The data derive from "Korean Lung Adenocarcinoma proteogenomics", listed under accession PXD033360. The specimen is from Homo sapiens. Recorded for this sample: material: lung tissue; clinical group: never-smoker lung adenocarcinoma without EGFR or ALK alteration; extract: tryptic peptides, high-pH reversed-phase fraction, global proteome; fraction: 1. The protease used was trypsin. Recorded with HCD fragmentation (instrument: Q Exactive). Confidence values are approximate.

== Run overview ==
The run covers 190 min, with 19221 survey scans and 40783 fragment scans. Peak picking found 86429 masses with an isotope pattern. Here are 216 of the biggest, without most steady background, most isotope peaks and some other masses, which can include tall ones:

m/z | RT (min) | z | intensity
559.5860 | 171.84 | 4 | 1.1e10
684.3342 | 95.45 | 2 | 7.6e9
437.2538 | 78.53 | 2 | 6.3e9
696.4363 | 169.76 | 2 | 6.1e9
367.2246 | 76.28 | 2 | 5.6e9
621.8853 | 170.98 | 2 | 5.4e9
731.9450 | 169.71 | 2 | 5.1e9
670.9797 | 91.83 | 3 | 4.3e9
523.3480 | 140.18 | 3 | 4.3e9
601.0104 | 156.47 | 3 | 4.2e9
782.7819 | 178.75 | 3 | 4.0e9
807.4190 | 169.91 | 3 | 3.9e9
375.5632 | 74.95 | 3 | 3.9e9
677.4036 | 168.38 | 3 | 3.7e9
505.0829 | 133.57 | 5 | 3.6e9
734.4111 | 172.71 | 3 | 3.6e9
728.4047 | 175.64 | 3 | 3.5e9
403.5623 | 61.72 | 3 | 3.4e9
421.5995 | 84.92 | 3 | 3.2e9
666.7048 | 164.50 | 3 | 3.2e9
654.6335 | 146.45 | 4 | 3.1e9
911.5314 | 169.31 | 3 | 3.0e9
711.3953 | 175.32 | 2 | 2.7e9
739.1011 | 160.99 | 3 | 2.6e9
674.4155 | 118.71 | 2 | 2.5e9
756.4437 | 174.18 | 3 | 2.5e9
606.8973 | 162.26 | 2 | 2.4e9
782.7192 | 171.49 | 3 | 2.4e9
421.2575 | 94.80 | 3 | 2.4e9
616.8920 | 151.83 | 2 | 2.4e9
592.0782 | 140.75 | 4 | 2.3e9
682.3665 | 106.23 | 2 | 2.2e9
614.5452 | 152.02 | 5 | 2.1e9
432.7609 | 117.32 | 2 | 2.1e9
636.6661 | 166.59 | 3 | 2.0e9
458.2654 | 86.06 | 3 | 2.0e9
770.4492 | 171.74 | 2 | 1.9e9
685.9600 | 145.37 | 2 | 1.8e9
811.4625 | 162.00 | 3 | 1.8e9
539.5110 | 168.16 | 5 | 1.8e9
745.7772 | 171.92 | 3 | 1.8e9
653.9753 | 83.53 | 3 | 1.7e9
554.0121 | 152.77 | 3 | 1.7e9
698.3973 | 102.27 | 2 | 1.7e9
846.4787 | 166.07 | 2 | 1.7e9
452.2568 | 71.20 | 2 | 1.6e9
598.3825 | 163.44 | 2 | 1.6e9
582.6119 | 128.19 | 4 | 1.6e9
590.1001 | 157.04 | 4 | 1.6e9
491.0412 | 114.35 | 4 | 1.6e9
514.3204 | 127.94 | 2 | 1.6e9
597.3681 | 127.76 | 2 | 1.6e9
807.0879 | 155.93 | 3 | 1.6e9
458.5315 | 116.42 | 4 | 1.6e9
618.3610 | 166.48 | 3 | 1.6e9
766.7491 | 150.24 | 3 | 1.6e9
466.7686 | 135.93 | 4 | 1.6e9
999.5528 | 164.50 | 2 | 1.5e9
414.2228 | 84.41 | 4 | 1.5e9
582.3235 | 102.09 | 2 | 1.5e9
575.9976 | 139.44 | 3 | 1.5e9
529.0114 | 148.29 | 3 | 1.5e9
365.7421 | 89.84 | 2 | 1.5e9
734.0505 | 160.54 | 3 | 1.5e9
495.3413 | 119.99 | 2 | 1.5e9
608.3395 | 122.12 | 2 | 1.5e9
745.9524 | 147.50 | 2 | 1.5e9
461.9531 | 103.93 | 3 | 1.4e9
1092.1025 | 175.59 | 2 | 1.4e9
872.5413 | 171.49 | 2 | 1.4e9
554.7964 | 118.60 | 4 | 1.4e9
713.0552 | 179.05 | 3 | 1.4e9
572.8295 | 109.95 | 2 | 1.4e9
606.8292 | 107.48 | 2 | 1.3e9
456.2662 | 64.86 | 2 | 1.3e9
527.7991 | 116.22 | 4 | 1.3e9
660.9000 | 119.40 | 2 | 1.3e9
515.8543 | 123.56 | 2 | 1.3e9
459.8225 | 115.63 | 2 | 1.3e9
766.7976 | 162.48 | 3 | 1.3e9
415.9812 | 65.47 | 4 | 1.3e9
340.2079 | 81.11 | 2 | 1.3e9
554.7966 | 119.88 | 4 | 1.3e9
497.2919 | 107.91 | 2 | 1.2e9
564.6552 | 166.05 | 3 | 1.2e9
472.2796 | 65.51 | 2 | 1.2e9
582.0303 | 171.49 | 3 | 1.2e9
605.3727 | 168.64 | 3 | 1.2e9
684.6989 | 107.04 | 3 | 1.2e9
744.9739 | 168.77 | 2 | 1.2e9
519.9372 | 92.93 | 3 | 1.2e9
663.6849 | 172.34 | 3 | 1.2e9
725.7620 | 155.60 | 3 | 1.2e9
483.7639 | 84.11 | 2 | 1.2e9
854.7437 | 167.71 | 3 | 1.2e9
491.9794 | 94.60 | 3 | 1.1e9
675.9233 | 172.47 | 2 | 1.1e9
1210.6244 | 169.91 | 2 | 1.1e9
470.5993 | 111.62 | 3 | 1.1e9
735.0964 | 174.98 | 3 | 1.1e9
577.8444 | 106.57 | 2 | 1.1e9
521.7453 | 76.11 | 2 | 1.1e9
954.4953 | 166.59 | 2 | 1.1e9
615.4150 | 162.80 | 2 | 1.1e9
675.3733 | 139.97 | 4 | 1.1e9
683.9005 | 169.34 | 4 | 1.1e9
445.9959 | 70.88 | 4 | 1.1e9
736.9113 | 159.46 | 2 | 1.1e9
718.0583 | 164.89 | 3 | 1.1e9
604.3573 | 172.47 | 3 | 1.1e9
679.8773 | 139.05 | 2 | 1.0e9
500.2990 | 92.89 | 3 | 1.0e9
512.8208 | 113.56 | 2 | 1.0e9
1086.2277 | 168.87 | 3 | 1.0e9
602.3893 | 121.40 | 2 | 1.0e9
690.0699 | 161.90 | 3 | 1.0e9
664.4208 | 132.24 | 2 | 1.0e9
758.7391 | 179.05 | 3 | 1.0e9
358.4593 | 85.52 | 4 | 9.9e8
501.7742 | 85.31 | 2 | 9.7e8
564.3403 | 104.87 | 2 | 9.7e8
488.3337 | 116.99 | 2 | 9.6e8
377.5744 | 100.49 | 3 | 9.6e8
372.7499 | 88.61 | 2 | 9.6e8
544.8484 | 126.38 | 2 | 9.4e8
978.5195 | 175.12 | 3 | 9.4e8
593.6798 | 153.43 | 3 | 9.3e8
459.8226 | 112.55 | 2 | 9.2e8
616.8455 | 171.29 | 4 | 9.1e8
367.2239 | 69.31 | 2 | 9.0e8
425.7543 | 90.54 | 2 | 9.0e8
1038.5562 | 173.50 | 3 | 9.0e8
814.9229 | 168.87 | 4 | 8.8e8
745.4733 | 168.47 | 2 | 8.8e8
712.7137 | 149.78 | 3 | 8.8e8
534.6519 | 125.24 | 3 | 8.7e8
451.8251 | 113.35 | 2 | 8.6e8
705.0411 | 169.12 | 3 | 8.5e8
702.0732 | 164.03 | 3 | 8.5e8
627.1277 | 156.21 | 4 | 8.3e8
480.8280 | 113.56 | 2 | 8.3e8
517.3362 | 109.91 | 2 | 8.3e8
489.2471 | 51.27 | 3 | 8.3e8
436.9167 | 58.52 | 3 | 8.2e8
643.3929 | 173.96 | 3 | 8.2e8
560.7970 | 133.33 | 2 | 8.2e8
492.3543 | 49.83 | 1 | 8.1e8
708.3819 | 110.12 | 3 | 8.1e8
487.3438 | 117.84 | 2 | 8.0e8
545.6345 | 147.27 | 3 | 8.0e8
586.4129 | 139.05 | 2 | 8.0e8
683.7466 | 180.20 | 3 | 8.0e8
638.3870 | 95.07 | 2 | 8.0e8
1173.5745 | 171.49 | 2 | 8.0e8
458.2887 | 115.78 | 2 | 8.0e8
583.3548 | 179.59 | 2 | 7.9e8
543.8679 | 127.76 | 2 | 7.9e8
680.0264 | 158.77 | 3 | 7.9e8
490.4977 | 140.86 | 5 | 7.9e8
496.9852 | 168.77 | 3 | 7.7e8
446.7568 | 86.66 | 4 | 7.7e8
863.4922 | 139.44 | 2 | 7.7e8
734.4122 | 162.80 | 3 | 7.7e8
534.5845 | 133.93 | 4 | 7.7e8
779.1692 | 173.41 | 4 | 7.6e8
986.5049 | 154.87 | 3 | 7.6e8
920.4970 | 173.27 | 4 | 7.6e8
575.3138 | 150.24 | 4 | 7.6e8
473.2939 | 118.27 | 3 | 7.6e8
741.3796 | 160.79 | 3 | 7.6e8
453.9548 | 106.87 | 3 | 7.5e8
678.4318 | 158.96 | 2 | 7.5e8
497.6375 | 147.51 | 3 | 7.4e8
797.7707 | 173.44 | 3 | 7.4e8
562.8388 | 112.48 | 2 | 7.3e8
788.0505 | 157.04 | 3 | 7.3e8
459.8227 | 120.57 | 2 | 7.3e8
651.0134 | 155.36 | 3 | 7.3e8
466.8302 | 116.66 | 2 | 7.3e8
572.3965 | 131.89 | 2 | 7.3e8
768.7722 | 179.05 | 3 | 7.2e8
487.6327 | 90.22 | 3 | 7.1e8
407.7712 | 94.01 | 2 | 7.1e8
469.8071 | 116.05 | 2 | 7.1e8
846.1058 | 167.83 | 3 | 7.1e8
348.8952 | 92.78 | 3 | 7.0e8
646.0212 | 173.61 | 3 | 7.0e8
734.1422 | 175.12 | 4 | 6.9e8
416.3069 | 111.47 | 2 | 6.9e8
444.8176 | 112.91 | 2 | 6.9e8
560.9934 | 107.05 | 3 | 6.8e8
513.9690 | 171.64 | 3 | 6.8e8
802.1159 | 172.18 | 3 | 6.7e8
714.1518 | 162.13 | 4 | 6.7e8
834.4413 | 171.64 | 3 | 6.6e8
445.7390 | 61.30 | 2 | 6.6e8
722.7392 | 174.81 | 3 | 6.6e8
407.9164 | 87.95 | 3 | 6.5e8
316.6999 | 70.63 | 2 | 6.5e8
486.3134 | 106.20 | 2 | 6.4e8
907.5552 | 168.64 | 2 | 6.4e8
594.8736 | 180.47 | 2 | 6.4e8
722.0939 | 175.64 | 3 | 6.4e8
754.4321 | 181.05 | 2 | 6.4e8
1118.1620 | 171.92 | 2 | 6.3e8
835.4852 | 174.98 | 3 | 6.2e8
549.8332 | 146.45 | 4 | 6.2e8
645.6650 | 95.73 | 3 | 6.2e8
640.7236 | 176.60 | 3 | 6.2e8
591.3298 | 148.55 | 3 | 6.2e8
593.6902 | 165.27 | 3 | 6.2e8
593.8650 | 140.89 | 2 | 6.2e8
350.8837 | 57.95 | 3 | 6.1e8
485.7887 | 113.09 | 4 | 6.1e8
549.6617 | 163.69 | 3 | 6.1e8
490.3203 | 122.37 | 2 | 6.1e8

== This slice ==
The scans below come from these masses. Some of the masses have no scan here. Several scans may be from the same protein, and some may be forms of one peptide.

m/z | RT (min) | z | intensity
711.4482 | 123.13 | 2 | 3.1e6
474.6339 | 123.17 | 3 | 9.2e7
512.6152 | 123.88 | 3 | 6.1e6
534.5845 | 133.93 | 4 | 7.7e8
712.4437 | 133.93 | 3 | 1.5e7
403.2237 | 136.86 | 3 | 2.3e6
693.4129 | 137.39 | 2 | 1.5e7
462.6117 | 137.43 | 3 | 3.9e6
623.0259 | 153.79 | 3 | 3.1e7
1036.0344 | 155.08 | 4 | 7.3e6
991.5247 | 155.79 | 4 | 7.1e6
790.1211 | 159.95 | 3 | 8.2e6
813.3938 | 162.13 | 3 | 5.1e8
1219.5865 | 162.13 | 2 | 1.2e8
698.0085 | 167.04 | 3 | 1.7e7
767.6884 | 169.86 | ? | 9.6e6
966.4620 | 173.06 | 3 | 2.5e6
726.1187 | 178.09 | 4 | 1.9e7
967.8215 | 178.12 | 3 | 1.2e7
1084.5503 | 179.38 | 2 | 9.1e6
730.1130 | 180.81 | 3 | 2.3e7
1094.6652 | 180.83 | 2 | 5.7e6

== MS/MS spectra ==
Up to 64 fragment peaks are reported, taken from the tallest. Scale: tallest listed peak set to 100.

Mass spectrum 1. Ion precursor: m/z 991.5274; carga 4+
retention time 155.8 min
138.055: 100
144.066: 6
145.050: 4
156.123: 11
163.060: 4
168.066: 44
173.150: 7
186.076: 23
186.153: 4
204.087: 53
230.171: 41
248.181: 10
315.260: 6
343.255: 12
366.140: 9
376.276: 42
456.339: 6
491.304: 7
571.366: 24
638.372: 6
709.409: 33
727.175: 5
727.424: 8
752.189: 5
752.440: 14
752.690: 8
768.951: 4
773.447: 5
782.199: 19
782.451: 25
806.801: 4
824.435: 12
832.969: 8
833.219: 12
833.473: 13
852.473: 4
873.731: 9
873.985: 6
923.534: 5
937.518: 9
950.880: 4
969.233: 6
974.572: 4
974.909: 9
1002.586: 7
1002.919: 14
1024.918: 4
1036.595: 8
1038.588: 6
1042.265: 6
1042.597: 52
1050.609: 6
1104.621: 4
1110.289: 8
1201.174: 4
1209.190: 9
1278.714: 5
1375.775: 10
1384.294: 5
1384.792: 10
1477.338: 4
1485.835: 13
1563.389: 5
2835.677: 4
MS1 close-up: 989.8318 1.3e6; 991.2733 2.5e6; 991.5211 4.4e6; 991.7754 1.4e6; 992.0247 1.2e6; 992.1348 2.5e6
Potential peptides:
#1 (tmt)-LIDNNK(tmt)TEK(tmt)EILDAFDK(tmt) plus an N-glycan near 1038 Da; its composition is open, taking the precursor as the M+2 isotope peak - highly likely, 90%
From: Prosaposin (PSAP, P07602)
Peak annotations: HexNAc fragment oxonium = 138.055, HexNAc fragment oxonium = 144.066, HexNAc-2H2O oxonium = 168.066, HexNAc-H2O oxonium = 186.076, HexNAc oxonium = 204.087, whole tag = 230.171, a1 = 315.260, b1 = 343.255, HexHexNAc oxonium = 366.140, y1 = 376.276, b2 = 456.339, y2 = 491.304, b3 = 571.366, y3 = 638.372, y4 = 709.409, y9++ = 768.951, Y1++++ = 782.199, Y1++++ iso1 = 782.451, y5 = 824.435, Y2++++ = 832.969, Y2++++ iso1 = 833.219, y10++ = 833.473, y6 = 937.518, Y0+++ = 974.909, Y1+++ = 1042.597, y7 = 1050.609, Y2+++ = 1110.289, Y1++ = 1563.389

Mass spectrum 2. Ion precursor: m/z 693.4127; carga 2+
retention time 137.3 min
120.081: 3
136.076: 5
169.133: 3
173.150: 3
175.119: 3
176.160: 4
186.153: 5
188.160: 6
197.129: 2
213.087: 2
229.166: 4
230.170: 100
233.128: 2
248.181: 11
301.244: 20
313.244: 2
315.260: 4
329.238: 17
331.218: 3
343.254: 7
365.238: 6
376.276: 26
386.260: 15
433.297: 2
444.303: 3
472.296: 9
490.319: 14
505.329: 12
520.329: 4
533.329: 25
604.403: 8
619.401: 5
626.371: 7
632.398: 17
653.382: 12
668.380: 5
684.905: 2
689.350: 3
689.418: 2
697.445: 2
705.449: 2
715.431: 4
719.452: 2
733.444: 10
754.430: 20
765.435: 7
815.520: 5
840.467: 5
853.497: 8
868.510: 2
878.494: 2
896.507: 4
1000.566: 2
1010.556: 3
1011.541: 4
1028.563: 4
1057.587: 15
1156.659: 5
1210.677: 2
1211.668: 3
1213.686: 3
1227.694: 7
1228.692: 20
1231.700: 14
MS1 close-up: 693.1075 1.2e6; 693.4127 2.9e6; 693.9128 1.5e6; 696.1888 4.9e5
Potential peptides:
#1 (tmt)-VGFVTYNK(tmt) - almost certain, 99%
From: Protein transport protein Sec24C (SEC24C, P53992)
Peak annotations: imm(F) = 120.081, imm(Y) = 136.076, whole tag = 230.170, a1 = 301.244, b1 = 329.238, y1 = 376.276, b2 = 386.260, y2 = 490.319, a3 = 505.329, b3 = 533.329, a4 = 604.403, b4 = 632.398, y3 = 653.382, p-NH3++ = 684.905, a5 = 705.449, b5-H2O = 715.431, b5 = 733.444, y4 = 754.430, y5 = 853.497, a6 = 868.510, b6-H2O = 878.494, b6 = 896.507, y6 = 1000.566, b7 = 1010.556, y7 = 1057.587

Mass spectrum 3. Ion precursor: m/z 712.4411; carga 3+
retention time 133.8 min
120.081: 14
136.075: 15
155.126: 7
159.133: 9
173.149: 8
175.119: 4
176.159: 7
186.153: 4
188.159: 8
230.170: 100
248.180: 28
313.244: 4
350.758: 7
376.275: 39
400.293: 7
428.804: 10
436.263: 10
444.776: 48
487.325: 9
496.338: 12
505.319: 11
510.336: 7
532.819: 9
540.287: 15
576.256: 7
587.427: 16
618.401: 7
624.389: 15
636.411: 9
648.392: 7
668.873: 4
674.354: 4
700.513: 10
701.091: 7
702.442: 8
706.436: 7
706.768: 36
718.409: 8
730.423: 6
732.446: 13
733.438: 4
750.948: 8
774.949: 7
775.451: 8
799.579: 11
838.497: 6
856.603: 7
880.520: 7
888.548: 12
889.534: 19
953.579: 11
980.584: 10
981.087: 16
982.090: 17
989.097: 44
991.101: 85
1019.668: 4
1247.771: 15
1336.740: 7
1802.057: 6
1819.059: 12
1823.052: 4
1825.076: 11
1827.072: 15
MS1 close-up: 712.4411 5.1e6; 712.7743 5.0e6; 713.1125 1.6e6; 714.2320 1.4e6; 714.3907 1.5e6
Potential peptides:
#1 (tmt)-K(tmt)LVGYLDRNLEK(tmt) - almost certain, 99%
From: Prosaposin (PSAP, P07602)
Peak annotations: imm(Y) = 136.075, whole tag = 230.170, b2++ = 350.758, y1 = 376.275, b3++ = 400.293, b4++ = 428.804, y5-NH3++ = 436.263, y5++ = 444.776, y2 = 505.319, b5++ = 510.336, b1 = 587.427, y3 = 618.401, b7++ = 624.389, y9++ = 668.873, b2 = 700.513, b8++ = 702.442, p-H2O+++ = 706.436, p-NH3+++ = 706.768, y10++ = 718.409, y4 = 732.446, b9-NH3++ = 750.948, y11++ = 774.949, y11++ iso1 = 775.451, b3 = 799.579, b4 = 856.603, b11++ = 880.520, y5 = 888.548, b5 = 1019.668, b7 = 1247.771, y9 = 1336.740

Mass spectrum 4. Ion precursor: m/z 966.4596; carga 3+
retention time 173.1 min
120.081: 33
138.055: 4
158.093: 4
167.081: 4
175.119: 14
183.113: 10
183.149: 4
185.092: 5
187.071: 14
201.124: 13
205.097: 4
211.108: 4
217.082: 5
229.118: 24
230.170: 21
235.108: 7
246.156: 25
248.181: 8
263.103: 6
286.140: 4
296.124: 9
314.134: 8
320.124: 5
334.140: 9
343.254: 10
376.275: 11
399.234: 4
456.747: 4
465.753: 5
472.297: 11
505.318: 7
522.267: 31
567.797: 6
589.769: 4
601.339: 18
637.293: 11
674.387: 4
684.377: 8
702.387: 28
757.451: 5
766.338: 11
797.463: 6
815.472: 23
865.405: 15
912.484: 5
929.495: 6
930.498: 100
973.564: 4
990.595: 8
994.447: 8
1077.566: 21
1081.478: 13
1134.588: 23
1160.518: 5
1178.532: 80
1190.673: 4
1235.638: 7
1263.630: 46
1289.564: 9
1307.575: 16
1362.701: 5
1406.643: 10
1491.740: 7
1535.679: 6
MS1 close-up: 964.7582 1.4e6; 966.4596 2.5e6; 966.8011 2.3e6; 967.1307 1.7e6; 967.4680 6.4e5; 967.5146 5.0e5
Potential peptides:
#1 (tmt)-LEETLDFGEVEVEPSEVEDFEAR - almost certain, 99%
From: E3 ubiquitin-protein ligase AMFR (AMFR, Q9UKV5)
Peak annotations: imm(F) = 120.081, y1-NH3 = 158.093, internal PS-H2O = 167.081, y1 = 175.119, internal PS = 185.092, internal GE = 187.071, internal LD-CO = 201.124, internal FG = 205.097, internal SE = 217.082, internal LD = 229.118, whole tag = 230.170, internal DF-CO = 235.108, y2 = 246.156, internal DF = 263.103, internal GEV = 286.140, internal EPS-H2O = 296.124, internal EPS = 314.134, internal DFG = 320.124, internal FGE = 334.140, b1 = 343.254, b2 = 472.297, y4 = 522.267, y10++ = 589.769, b3 = 601.339, y5 = 637.293, b4-H2O = 684.377, b4 = 702.387, y6 = 766.338, b5-H2O = 797.463, b5 = 815.472, y7 = 865.405, b6-H2O = 912.484, b6 = 930.498, y8 = 994.447, b7 = 1077.566, y9 = 1081.478, b8 = 1134.588, y10-H2O = 1160.518, y10 = 1178.532, a9 = 1235.638, b9 = 1263.630, y11-H2O = 1289.564, y11 = 1307.575, b10 = 1362.701, y12 = 1406.643, b11 = 1491.740, y13 = 1535.679

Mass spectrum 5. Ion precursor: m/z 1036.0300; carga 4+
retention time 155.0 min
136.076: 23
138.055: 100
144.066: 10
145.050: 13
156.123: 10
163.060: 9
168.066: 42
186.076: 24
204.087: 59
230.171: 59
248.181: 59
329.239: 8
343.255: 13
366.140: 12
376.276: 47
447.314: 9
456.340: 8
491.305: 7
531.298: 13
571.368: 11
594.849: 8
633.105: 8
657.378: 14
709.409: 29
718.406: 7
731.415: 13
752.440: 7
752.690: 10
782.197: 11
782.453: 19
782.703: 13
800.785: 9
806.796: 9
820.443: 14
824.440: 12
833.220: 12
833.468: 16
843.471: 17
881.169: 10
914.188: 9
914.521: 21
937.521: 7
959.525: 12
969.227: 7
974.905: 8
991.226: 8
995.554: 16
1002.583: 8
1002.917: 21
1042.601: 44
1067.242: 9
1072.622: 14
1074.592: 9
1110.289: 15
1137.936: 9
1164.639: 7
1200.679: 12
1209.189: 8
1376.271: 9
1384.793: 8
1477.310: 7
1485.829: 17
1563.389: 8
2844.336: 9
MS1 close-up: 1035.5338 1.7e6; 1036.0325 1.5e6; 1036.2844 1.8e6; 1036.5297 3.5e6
Potential peptides:
#1 (tmt)-LIDNN(HexNAc2Hex5)K(tmt)TEK(tmt)EILDAFDK(tmt) picked at isotope +2 - highly likely, 90%
From: Prosaposin (PSAP, P07602)
Peak annotations: HexNAc fragment oxonium = 138.055, HexNAc fragment oxonium = 144.066, HexNAc-2H2O oxonium = 168.066, HexNAc-H2O oxonium = 186.076, HexNAc oxonium = 204.087, whole tag = 230.171, b1 = 343.255, HexHexNAc oxonium = 366.140, y1 = 376.276, b2 = 456.340, y2 = 491.305, b3 = 571.368, y4 = 709.409, Y1++++ = 782.197, Y1++++ iso1 = 782.453, Y1++++ iso2 = 782.703, y5 = 824.440, y6 = 937.521, Y0+++ = 974.905, Y1+++ = 1042.601, Y2+++ = 1110.289, Y1++ = 1563.389

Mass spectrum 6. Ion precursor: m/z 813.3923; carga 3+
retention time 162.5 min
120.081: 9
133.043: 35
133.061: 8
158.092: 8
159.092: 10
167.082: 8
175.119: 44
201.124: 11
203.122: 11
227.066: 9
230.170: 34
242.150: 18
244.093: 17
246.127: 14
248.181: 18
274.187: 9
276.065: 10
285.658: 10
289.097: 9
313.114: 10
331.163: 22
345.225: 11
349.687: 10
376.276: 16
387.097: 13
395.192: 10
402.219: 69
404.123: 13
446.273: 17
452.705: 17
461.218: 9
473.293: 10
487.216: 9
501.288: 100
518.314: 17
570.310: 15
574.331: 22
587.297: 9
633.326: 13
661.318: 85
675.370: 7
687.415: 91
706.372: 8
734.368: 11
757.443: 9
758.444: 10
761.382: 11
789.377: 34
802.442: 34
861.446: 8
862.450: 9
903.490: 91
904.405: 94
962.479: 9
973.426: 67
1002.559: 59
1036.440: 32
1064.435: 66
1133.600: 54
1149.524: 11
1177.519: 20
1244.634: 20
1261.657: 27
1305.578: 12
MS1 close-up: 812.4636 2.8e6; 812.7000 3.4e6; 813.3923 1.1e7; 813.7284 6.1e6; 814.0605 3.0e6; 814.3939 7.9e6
Potential peptides:
#1 (tmt)-GDVC(cam)QDC(cam)IQMVTDIQTAVR - almost certain, 99%
From: Prosaposin (PSAP, P07602)
Peak annotations: imm(C(cam)) = 133.043, y1-NH3 = 158.092, y1 = 175.119, internal VT = 201.124, whole tag = 230.170, internal IQ = 242.150, internal QD = 244.093, y2 = 274.187, internal DC(cam) = 276.065, internal C(cam)Q = 289.097, y3 = 345.225, b2 = 402.219, internal C(cam)QD = 404.123, y4 = 446.273, a3 = 473.293, b3 = 501.288, y5 = 574.331, a4 = 633.326, b4 = 661.318, y6 = 687.415, a5 = 761.382, b5 = 789.377, y7 = 802.442, y8 = 903.490, b6 = 904.405, y9 = 1002.559, a7 = 1036.440, b7 = 1064.435, y10 = 1133.600, a8 = 1149.524, b8 = 1177.519, y11-NH3 = 1244.634, y11 = 1261.657, b9 = 1305.578

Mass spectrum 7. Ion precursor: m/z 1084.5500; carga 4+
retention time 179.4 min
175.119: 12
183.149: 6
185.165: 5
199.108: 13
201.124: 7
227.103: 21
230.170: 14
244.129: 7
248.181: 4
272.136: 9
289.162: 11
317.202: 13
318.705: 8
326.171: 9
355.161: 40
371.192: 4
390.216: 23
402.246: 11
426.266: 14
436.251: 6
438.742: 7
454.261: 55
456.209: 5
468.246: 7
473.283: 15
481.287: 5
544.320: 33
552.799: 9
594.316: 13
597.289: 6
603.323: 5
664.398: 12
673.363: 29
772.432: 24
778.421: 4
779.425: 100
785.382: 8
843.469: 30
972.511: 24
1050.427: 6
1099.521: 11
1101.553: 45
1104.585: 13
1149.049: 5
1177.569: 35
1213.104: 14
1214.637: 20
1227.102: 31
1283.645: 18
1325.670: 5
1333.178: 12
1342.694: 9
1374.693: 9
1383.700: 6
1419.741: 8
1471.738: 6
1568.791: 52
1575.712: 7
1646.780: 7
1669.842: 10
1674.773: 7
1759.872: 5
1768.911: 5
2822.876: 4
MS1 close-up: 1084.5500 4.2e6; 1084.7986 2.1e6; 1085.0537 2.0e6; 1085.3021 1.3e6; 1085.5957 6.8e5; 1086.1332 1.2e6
Potential peptides:
#1 (tmt)-SHPLDPIDTVDFEREC(cam)GVGVIVTPEQIEEAVEAAINR picked at isotope +1 - almost certain, 99%
From: Glutamine--tRNA ligase (QARS1, P47897)
Peak annotations: y1 = 175.119, internal TP = 199.108, internal TV = 201.124, internal PE = 227.103, whole tag = 230.170, y2-NH3 = 272.136, y2 = 289.162, b1 = 317.202, internal PLD = 326.171, internal PEQ = 355.161, internal EQI = 371.192, b5++ = 390.216, y3 = 402.246, a2 = 426.266, b2-H2O = 436.251, b6++ = 438.742, b2 = 454.261, internal TPEQ = 456.209, internal PEQI = 468.246, y4 = 473.283, y5 = 544.320, b8++ = 552.799, b9-H2O++ = 594.316, internal PEQIE = 597.289, b9++ = 603.323, b4 = 664.398, y6 = 673.363, y7 = 772.432, b5 = 779.425, b19+++ = 785.382, y8 = 843.469, y9 = 972.511, b17++ = 1099.521, y10 = 1101.553, b8 = 1104.585, b18++ = 1149.049, b19++ = 1177.569, y11 = 1214.637, b20++ = 1227.102, b21++ = 1283.645, y12-NH3 = 1325.670, b22++ = 1333.178, y12 = 1342.694, b23-H2O++ = 1374.693, b23++ = 1383.700, b11 = 1419.741, y13 = 1471.738, y14 = 1568.791, y15 = 1669.842, y16 = 1768.911

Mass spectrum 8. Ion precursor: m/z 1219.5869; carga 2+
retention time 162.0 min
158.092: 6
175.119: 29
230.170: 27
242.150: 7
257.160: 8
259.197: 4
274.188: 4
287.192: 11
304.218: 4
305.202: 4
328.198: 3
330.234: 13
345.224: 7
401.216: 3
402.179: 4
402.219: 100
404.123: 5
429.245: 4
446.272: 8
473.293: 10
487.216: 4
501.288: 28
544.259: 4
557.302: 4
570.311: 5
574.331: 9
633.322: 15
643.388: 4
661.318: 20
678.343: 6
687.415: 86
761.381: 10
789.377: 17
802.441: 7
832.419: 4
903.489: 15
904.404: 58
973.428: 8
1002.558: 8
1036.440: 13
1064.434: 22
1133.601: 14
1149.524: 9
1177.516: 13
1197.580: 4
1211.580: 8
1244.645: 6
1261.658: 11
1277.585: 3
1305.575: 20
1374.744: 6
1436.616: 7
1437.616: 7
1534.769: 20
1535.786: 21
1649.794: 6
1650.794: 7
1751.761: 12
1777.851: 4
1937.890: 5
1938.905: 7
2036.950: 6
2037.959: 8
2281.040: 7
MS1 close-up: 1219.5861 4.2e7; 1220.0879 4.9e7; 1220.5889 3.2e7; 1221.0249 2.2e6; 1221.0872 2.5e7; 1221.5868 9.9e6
Same neutral mass as scan 6, at another charge and at about the same time. The peaks in common include scan 6's y4, y5, y6, y7, y8, y9, y10 and y11.
Potential peptides:
#1 (tmt)-GDVC(cam)QDC(cam)IQMVTDIQTAVR - almost certain, 99%
From: Prosaposin (PSAP, P07602)
Peak annotations: y1-NH3 = 158.092, y1 = 175.119, whole tag = 230.170, internal IQ = 242.150, y2-NH3 = 257.160, a1 = 259.197, y2 = 274.188, b1 = 287.192, y3-NH3 = 328.198, y3 = 345.224, internal C(cam)IQ = 402.179, b2 = 402.219, internal C(cam)QD = 404.123, y4-NH3 = 429.245, y4 = 446.272, a3 = 473.293, b3 = 501.288, y5-NH3 = 557.302, y5 = 574.331, a4 = 633.322, b4 = 661.318, y6 = 687.415, a5 = 761.381, b5 = 789.377, y7 = 802.441, y8 = 903.489, b6 = 904.404, y9 = 1002.558, a7 = 1036.440, b7 = 1064.434, y10 = 1133.601, a8 = 1149.524, b8 = 1177.516, y11 = 1261.658, a9 = 1277.585, b9 = 1305.575, y12 = 1374.744, b10 = 1436.616, b10 iso1 = 1437.616, y13 = 1534.769, y14 = 1649.794, y14 iso1 = 1650.794, b13 = 1751.761, y15 = 1777.851, y16 = 1937.890, y16 iso1 = 1938.905, y17 = 2036.950, y17 iso1 = 2037.959

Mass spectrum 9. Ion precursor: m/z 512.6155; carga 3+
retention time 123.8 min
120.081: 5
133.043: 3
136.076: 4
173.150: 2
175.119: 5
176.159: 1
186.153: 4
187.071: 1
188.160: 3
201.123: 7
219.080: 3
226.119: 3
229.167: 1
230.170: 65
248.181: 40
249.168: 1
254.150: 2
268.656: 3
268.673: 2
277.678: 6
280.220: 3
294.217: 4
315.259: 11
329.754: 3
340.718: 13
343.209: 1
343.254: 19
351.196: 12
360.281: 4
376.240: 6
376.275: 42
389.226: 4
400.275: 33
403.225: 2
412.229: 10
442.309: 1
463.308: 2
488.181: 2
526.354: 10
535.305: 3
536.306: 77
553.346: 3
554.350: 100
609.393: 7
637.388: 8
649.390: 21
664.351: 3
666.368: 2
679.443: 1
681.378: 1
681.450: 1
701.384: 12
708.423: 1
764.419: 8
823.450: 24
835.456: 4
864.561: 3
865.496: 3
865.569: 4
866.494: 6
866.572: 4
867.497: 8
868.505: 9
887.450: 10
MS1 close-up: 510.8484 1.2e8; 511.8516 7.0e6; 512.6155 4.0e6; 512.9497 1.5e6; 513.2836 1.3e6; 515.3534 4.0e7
Potential peptides:
#1 (tmt)-LGPGM(ox)ADIC(cam)K(tmt) - almost certain, 99%
From: Prosaposin (PSAP, P07602)
Peak annotations: imm(C(cam)) = 133.043, internal AD = 187.071, internal M(ox)A = 219.080, whole tag = 230.170, y2++ = 268.656, a1 = 315.259, b1 = 343.254, y1 = 376.275, b2 = 400.275, internal PGM(ox)AD = 488.181, a4 = 526.354, y2 = 536.306, b4 = 554.350, b5-CH4SO = 637.388, y3 = 649.390, b5 = 701.384, b6-CH4SO = 708.423, y4 = 764.419, b7-CH4SO = 823.450, y5 = 835.456, b7 = 887.450

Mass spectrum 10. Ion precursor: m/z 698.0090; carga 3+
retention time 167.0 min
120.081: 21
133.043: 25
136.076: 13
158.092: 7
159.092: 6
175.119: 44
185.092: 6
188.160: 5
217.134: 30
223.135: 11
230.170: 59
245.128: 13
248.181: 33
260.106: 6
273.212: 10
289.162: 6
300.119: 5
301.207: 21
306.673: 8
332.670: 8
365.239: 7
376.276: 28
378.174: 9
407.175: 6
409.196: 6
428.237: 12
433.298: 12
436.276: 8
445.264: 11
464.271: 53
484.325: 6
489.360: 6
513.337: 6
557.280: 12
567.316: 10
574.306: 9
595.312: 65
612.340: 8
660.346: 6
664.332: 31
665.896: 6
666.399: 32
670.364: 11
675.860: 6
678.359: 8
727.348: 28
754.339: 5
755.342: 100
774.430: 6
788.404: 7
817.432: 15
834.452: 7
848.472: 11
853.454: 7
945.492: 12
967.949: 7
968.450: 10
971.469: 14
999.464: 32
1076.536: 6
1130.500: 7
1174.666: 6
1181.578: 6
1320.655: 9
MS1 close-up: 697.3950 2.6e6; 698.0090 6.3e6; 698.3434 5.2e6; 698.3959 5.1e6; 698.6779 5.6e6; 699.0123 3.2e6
Potential peptides:
#1 (tmt)-AYMC(cam)PFMQFIEGGRR - almost certain, 99%
From: Protein transport protein Sec24C (SEC24C, P53992) (or a close relative)
Peak annotations: imm(F) = 120.081, imm(C(cam)) = 133.043, imm(Y) = 136.076, y1-NH3 = 158.092, y1 = 175.119, internal PF-CO = 217.134, y4++ = 223.135, whole tag = 230.170, internal PF = 245.128, internal MQ = 260.106, a1 = 273.212, b1 = 301.207, internal FMQ = 407.175, y4-NH3 = 428.237, a2 = 436.276, y4 = 445.264, b2 = 464.271, y5-NH3 = 557.280, a3 = 567.316, y5 = 574.306, b3 = 595.312, y6-NH3 = 670.364, a4 = 727.348, b4 = 755.342, y7-NH3 = 817.432, y7 = 834.452, y8-NH3 = 945.492, a6 = 971.469, b6 = 999.464, y9-NH3 = 1076.536, b7 = 1130.500, y11-NH3 = 1320.655

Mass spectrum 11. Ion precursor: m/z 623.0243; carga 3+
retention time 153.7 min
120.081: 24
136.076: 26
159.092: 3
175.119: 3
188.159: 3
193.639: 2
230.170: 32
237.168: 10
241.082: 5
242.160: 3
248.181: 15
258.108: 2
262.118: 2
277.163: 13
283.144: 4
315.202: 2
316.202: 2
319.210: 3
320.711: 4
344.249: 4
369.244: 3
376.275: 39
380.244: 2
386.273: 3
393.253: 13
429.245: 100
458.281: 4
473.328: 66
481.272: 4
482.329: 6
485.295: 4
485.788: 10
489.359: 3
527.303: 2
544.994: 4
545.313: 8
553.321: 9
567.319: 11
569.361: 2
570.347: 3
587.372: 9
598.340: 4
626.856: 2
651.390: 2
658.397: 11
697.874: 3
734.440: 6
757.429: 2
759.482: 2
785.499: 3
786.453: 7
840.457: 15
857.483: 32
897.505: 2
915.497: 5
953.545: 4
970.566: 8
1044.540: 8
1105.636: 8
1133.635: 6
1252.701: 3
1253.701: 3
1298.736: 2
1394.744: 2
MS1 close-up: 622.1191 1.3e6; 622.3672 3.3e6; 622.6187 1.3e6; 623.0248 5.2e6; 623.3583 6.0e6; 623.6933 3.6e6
Potential peptides:
#1 (tmt)-RLWGDIYFNPK(tmt) - almost certain, 99%
From: 116 kDa U5 small nuclear ribonucleoprotein component (EFTUD2, Q15029)
Peak annotations: imm(F) = 120.081, imm(Y) = 136.076, imm(W) = 159.092, b1++ = 193.639, whole tag = 230.170, y2++ = 237.168, internal FN = 262.118, y1 = 376.275, b1 = 386.273, b5++ = 429.245, y2 = 473.328, b2-NH3 = 482.329, b6++ = 485.788, b7++ = 567.319, y3-H2O = 569.361, y3-NH3 = 570.347, y3 = 587.372, b9++ = 697.874, y4 = 734.440, b5-NH3 = 840.457, b5 = 857.483, y5 = 897.505, b6-NH3 = 953.545, b6 = 970.566, a7 = 1105.636, b7 = 1133.635, b9 = 1394.744

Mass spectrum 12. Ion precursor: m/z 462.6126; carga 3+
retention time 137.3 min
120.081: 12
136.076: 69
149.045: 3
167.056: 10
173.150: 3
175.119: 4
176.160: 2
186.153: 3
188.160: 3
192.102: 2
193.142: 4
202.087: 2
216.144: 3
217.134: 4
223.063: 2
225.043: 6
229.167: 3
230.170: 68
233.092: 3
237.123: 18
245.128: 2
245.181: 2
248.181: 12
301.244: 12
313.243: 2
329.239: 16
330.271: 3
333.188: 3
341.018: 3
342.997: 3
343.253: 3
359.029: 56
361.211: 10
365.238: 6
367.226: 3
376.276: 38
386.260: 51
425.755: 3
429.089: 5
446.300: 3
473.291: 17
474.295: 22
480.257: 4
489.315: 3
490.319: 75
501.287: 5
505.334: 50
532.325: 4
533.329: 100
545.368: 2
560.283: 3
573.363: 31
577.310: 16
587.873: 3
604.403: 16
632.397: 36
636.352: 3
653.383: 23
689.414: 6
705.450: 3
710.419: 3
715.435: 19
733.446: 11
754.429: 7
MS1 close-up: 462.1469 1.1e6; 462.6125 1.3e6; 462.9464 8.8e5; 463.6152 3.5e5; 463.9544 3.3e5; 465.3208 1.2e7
The same neutral mass as scan 2, in a different charge state and at about the same time. The peaks in common include that scan's b2, b3, b4, b5, y1, y2, y3 and y4.
Potential peptides:
#1 (tmt)-VGFVTYNK(tmt) - almost certain, 99%
From: Protein transport protein Sec24C (SEC24C, P53992)
Peak annotations: imm(F) = 120.081, imm(Y) = 136.076, whole tag = 230.170, a1 = 301.244, b1 = 329.239, y1 = 376.276, b2 = 386.260, y2-NH3 = 473.291, y2 = 490.319, a3 = 505.334, b3 = 533.329, a4 = 604.403, b4 = 632.397, y3-NH3 = 636.352, y3 = 653.383, a5 = 705.450, b5-H2O = 715.435, b5 = 733.446, y4 = 754.429

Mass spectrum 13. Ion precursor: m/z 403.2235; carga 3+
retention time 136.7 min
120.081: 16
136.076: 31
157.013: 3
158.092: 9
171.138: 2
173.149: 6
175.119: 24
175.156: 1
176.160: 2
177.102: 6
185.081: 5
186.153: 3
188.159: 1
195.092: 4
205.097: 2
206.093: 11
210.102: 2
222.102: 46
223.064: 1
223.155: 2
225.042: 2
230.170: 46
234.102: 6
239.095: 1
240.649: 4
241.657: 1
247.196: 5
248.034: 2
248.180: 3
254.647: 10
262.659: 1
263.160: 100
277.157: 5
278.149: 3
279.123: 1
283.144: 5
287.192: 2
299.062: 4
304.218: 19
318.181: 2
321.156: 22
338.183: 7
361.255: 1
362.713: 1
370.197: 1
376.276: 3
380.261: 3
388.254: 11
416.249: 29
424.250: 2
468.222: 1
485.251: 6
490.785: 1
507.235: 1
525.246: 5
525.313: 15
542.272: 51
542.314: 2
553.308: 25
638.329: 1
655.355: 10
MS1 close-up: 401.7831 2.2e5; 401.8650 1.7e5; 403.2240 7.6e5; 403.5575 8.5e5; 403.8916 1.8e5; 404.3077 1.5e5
Potential peptides:
#1 (tmt)-WHLGFYR - almost certain, 99%
From: Arylsulfatase I (ARSI, Q5FYB1) (or a close relative)
Peak annotations: imm(F) = 120.081, imm(Y) = 136.076, y1-NH3 = 158.092, y1 = 175.119, internal GF-CO = 177.102, internal GF = 205.097, whole tag = 230.170, b2++ = 277.157, internal LGF = 318.181, y2-NH3 = 321.156, y2 = 338.183, a1 = 388.254, b1 = 416.249, y3-NH3 = 468.222, y3 = 485.251, y4-NH3 = 525.246, a2 = 525.313, y4 = 542.272, b2 = 553.308, y5-NH3 = 638.329, y5 = 655.355

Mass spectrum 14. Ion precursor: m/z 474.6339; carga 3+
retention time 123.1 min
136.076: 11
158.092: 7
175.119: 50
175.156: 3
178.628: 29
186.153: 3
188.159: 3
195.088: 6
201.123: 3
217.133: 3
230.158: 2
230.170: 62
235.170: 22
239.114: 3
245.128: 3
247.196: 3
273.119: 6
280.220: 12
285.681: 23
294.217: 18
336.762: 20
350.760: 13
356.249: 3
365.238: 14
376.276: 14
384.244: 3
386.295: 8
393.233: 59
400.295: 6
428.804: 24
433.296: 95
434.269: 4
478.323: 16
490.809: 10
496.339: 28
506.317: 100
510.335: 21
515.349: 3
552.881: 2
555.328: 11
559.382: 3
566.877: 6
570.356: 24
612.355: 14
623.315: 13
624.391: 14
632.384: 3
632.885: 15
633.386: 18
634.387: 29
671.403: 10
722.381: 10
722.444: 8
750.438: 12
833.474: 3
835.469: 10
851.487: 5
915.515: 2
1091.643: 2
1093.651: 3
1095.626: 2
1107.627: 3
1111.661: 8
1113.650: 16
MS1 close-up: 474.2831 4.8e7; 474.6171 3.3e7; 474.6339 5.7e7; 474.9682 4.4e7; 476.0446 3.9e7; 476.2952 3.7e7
Relative to scan 3, this peptide measures about 713.42 Da lighter. Shared peaks include scan 3's b2++, b3++, b4++, b5++ and b7++. Shifted by that mass: scan 3's y9 to 623.315 (y5 here).
Potential peptides:
#1 (tmt)-K(tmt)LVGYLDR - almost certain, 99%
From: Prosaposin (PSAP, P07602)
Peak annotations: imm(Y) = 136.076, y1-NH3 = 158.092, y1 = 175.119, whole tag = 230.170, y2-NH3 = 273.119, b1++ = 294.217, b2++ = 350.760, b3++ = 400.295, b4++ = 428.804, b5++ = 510.335, b6++ = 566.877, y5 = 623.315, b7++ = 624.391, y6 = 722.381, y7 = 835.469
Looks chimeric with: (tmt)-YIPFTHGK(tmt), 3+, precursor 474.28. Ions: y1 = 376.276, y2 = 433.296, b2 = 506.317, y3 = 570.356, y4 = 671.403, b4 = 750.438, b5 = 851.487

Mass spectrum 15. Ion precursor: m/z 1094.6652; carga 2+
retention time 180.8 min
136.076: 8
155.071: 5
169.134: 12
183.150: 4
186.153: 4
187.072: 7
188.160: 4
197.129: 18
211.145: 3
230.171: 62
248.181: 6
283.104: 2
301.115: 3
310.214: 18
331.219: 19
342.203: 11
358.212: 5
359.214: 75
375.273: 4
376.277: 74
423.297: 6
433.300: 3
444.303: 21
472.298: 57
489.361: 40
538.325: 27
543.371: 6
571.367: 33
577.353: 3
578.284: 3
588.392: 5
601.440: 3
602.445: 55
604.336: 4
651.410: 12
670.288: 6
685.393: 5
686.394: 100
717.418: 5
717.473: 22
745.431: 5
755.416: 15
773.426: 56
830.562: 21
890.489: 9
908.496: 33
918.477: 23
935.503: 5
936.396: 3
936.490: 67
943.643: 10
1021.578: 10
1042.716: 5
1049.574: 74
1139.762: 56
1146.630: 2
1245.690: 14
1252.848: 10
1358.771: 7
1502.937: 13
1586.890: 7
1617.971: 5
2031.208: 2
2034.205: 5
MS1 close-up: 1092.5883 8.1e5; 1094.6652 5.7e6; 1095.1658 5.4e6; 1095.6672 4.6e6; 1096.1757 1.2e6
Potential peptides:
#1 (tmt)-EIVDSYLPVILDIIK(tmt) - almost certain, 99%
From: Prosaposin (PSAP, P07602)
Peak annotations: imm(Y) = 136.076, internal PV-CO = 169.134, internal LP-CO = 183.150, internal PV = 197.129, internal LP = 211.145, whole tag = 230.171, internal LPV = 310.214, a1 = 331.219, internal ILD = 342.203, b1 = 359.214, y1 = 376.277, internal LPVI = 423.297, a2 = 444.303, b2 = 472.298, y2 = 489.361, internal PVILD = 538.325, a3 = 543.371, b3 = 571.367, y3 = 602.445, internal PVILDI = 651.410, b4 = 686.394, y4 = 717.473, a5 = 745.431, b5-H2O = 755.416, b5 = 773.426, y5 = 830.562, a6 = 908.496, b6-H2O = 918.477, b6 = 936.490, y6 = 943.643, a7 = 1021.578, y7 = 1042.716, b7 = 1049.574, y8 = 1139.762, b8 = 1146.630, b9 = 1245.690, y9 = 1252.848, b10 = 1358.771, y11 = 1502.937, b12 = 1586.890, y12 = 1617.971

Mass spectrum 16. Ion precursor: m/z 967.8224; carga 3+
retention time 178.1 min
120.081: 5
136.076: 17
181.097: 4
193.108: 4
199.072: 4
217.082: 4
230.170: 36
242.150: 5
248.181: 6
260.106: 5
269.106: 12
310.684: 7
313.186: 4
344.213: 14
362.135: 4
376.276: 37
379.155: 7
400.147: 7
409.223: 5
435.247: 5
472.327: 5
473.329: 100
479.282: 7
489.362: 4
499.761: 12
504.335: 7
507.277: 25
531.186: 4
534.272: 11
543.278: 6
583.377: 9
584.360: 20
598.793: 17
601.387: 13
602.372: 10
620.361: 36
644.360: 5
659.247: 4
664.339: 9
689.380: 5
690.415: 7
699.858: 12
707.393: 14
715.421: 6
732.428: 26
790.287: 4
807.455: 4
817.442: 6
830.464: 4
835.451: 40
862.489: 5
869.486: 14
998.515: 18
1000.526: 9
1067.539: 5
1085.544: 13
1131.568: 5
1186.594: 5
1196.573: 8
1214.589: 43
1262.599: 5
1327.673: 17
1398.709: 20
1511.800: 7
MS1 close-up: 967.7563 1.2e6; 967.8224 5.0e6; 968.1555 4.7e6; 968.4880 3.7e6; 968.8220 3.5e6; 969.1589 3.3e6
Potential peptides:
#1 (tmt)-NYISQYSEIAIQMMMHMQPK(tmt) - almost certain, 99%
From: Prosaposin (PSAP, P07602)
Peak annotations: imm(Y) = 136.076, internal SE-H2O = 199.072, internal SE = 217.082, whole tag = 230.170, internal IQ = 242.150, internal QM = 260.106, internal MH = 269.106, internal AIQ = 313.186, b1 = 344.213, y1 = 376.276, internal MMH = 400.147, y5++ = 435.247, y2 = 473.329, a2 = 479.282, b2 = 507.277, internal MMMH = 531.186, y3-H2O = 583.377, y3-NH3 = 584.360, y3 = 601.387, b3 = 620.361, b4-H2O = 689.380, b4 = 707.393, y4 = 732.428, a5 = 807.455, b5-H2O = 817.442, b5 = 835.451, y5 = 869.486, b6 = 998.515, y6 = 1000.526, b7-H2O = 1067.539, b7 = 1085.544, y7 = 1131.568, a8 = 1186.594, b8-H2O = 1196.573, b8 = 1214.589, y8 = 1262.599, b9 = 1327.673, b10 = 1398.709, b11 = 1511.800

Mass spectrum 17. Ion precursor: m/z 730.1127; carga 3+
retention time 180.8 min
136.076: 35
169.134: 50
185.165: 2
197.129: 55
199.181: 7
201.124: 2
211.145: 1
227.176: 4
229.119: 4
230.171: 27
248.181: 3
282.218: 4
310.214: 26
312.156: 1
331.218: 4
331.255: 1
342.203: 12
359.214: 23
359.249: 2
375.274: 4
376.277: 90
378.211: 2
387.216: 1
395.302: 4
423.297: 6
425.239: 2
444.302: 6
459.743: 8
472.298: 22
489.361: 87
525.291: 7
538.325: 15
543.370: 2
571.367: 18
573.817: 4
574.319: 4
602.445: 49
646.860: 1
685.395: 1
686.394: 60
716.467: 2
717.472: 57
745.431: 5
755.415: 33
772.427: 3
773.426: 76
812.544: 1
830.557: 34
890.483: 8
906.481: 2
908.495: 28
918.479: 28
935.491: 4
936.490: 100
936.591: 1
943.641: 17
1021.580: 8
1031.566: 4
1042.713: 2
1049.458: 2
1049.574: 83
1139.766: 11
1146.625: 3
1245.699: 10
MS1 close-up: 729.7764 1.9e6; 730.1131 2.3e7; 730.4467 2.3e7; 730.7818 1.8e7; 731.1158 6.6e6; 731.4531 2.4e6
The same neutral mass as scan 15, in a different charge state and at about the same time. Shared peaks include that scan's y1, y2, y3, y4, y5, y6, y7 and y8.
Potential peptides:
#1 (tmt)-EIVDSYLPVILDIIK(tmt) - almost certain, 99%
From: Prosaposin (PSAP, P07602)
Peak annotations: imm(Y) = 136.076, internal PV-CO = 169.134, internal PV = 197.129, internal IL-CO = 199.181, internal LD-CO = 201.124, internal LP = 211.145, internal IL = 227.176, internal LD = 229.119, whole tag = 230.171, internal LPV = 310.214, a1 = 331.218, internal ILD = 342.203, b1 = 359.214, y1-NH3 = 359.249, y1 = 376.277, internal LPVI = 423.297, a2 = 444.302, b2 = 472.298, y2 = 489.361, internal PVILD = 538.325, a3 = 543.370, b3 = 571.367, y3 = 602.445, b4 = 686.394, y4 = 717.472, a5 = 745.431, b5-H2O = 755.415, b5 = 773.426, y5-H2O = 812.544, y5 = 830.557, a6 = 908.495, b6-H2O = 918.479, b6 = 936.490, y6 = 943.641, a7 = 1021.580, b7-H2O = 1031.566, y7 = 1042.713, b7 = 1049.574, y8 = 1139.766, b8 = 1146.625, b9 = 1245.699

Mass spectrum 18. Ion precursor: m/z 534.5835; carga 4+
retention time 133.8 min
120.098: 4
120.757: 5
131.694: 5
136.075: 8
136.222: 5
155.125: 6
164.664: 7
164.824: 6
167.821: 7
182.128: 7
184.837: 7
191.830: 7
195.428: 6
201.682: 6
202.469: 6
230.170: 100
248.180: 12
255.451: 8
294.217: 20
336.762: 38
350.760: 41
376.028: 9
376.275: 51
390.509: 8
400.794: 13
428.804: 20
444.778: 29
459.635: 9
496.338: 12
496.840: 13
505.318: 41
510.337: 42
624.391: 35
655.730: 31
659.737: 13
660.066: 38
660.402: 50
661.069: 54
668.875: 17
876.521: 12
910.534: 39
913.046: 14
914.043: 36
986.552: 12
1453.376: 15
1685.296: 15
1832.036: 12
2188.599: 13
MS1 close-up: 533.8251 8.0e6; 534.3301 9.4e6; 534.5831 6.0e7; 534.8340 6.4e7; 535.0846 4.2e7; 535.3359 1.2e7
Same neutral mass as scan 3, in a different charge state and at about the same time. The peaks in common include scan 3's b2++, b4++, b5++, b7++, y1, y2, y5++ and y9++.
Potential peptides:
#1 (tmt)-K(tmt)LVGYLDRNLEK(tmt) - almost certain, 99%
From: Prosaposin (PSAP, P07602)
Peak annotations: imm(Y) = 136.075, whole tag = 230.170, b1++ = 294.217, b2++ = 350.760, y1 = 376.275, b4++ = 428.804, y5++ = 444.778, y2 = 505.318, b5++ = 510.337, b7++ = 624.391, y9++ = 668.875, y6-NH3 = 986.552

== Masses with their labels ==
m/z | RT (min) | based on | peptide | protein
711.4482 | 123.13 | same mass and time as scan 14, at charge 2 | (tmt)-K(tmt)LVGYLDR | PSAP
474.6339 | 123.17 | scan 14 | (tmt)-K(tmt)LVGYLDR | PSAP
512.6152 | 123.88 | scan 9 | (tmt)-LGPGM(ox)ADIC(cam)K(tmt) | PSAP
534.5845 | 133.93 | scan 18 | (tmt)-K(tmt)LVGYLDRNLEK(tmt) | PSAP
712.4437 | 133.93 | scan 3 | (tmt)-K(tmt)LVGYLDRNLEK(tmt) | PSAP
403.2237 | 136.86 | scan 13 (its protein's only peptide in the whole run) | (tmt)-WHLGFYR | ARSI (or a close relative) (rests on one peptide)
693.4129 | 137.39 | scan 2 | (tmt)-VGFVTYNK(tmt) | SEC24C
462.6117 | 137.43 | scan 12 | (tmt)-VGFVTYNK(tmt) | SEC24C
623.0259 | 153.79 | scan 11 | (tmt)-RLWGDIYFNPK(tmt) | EFTUD2
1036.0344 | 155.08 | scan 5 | (tmt)-LIDNN(HexNAc2Hex5)K(tmt)TEK(tmt)EILDAFDK(tmt) picked at isotope +2 | PSAP
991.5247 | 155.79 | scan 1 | (tmt)-LIDNNK(tmt)TEK(tmt)EILDAFDK(tmt) plus an N-glycan near 1038 Da; its composition is open, taking the precursor as the M+2 isotope peak | PSAP
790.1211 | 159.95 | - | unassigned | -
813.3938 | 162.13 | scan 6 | (tmt)-GDVC(cam)QDC(cam)IQMVTDIQTAVR | PSAP
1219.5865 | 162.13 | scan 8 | (tmt)-GDVC(cam)QDC(cam)IQMVTDIQTAVR | PSAP
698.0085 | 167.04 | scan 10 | (tmt)-AYMC(cam)PFMQFIEGGRR | SEC24C (or a close relative)
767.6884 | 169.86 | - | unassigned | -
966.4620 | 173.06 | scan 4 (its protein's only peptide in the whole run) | (tmt)-LEETLDFGEVEVEPSEVEDFEAR | AMFR (rests on one peptide)
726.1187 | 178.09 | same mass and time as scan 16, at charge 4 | (tmt)-NYISQYSEIAIQMMMHMQPK(tmt) | PSAP
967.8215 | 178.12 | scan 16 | (tmt)-NYISQYSEIAIQMMMHMQPK(tmt) | PSAP
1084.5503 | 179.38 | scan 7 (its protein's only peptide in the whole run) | (tmt)-SHPLDPIDTVDFEREC(cam)GVGVIVTPEQIEEAVEAAINR picked at isotope +1 | QARS1 (rests on one peptide)
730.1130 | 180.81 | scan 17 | (tmt)-EIVDSYLPVILDIIK(tmt) | PSAP
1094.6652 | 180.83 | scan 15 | (tmt)-EIVDSYLPVILDIIK(tmt) | PSAP

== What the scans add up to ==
- Scans 1, 3, 5, 6, 8, 9, 14, 15, 16, 17 and 18: 7 peptides of Prosaposin (PSAP, P07602). These scans cover residues 108-122, 195-213, 233-262, 328-344 and 414-425 of its 524 residues.
- Scans 2, 10 and 12: 2 peptides of Protein transport protein Sec24C (SEC24C, P53992). These scans cover residues 430-444 and 547-554 of its 1094 residues. 1 of the peptides could also come from a close relative.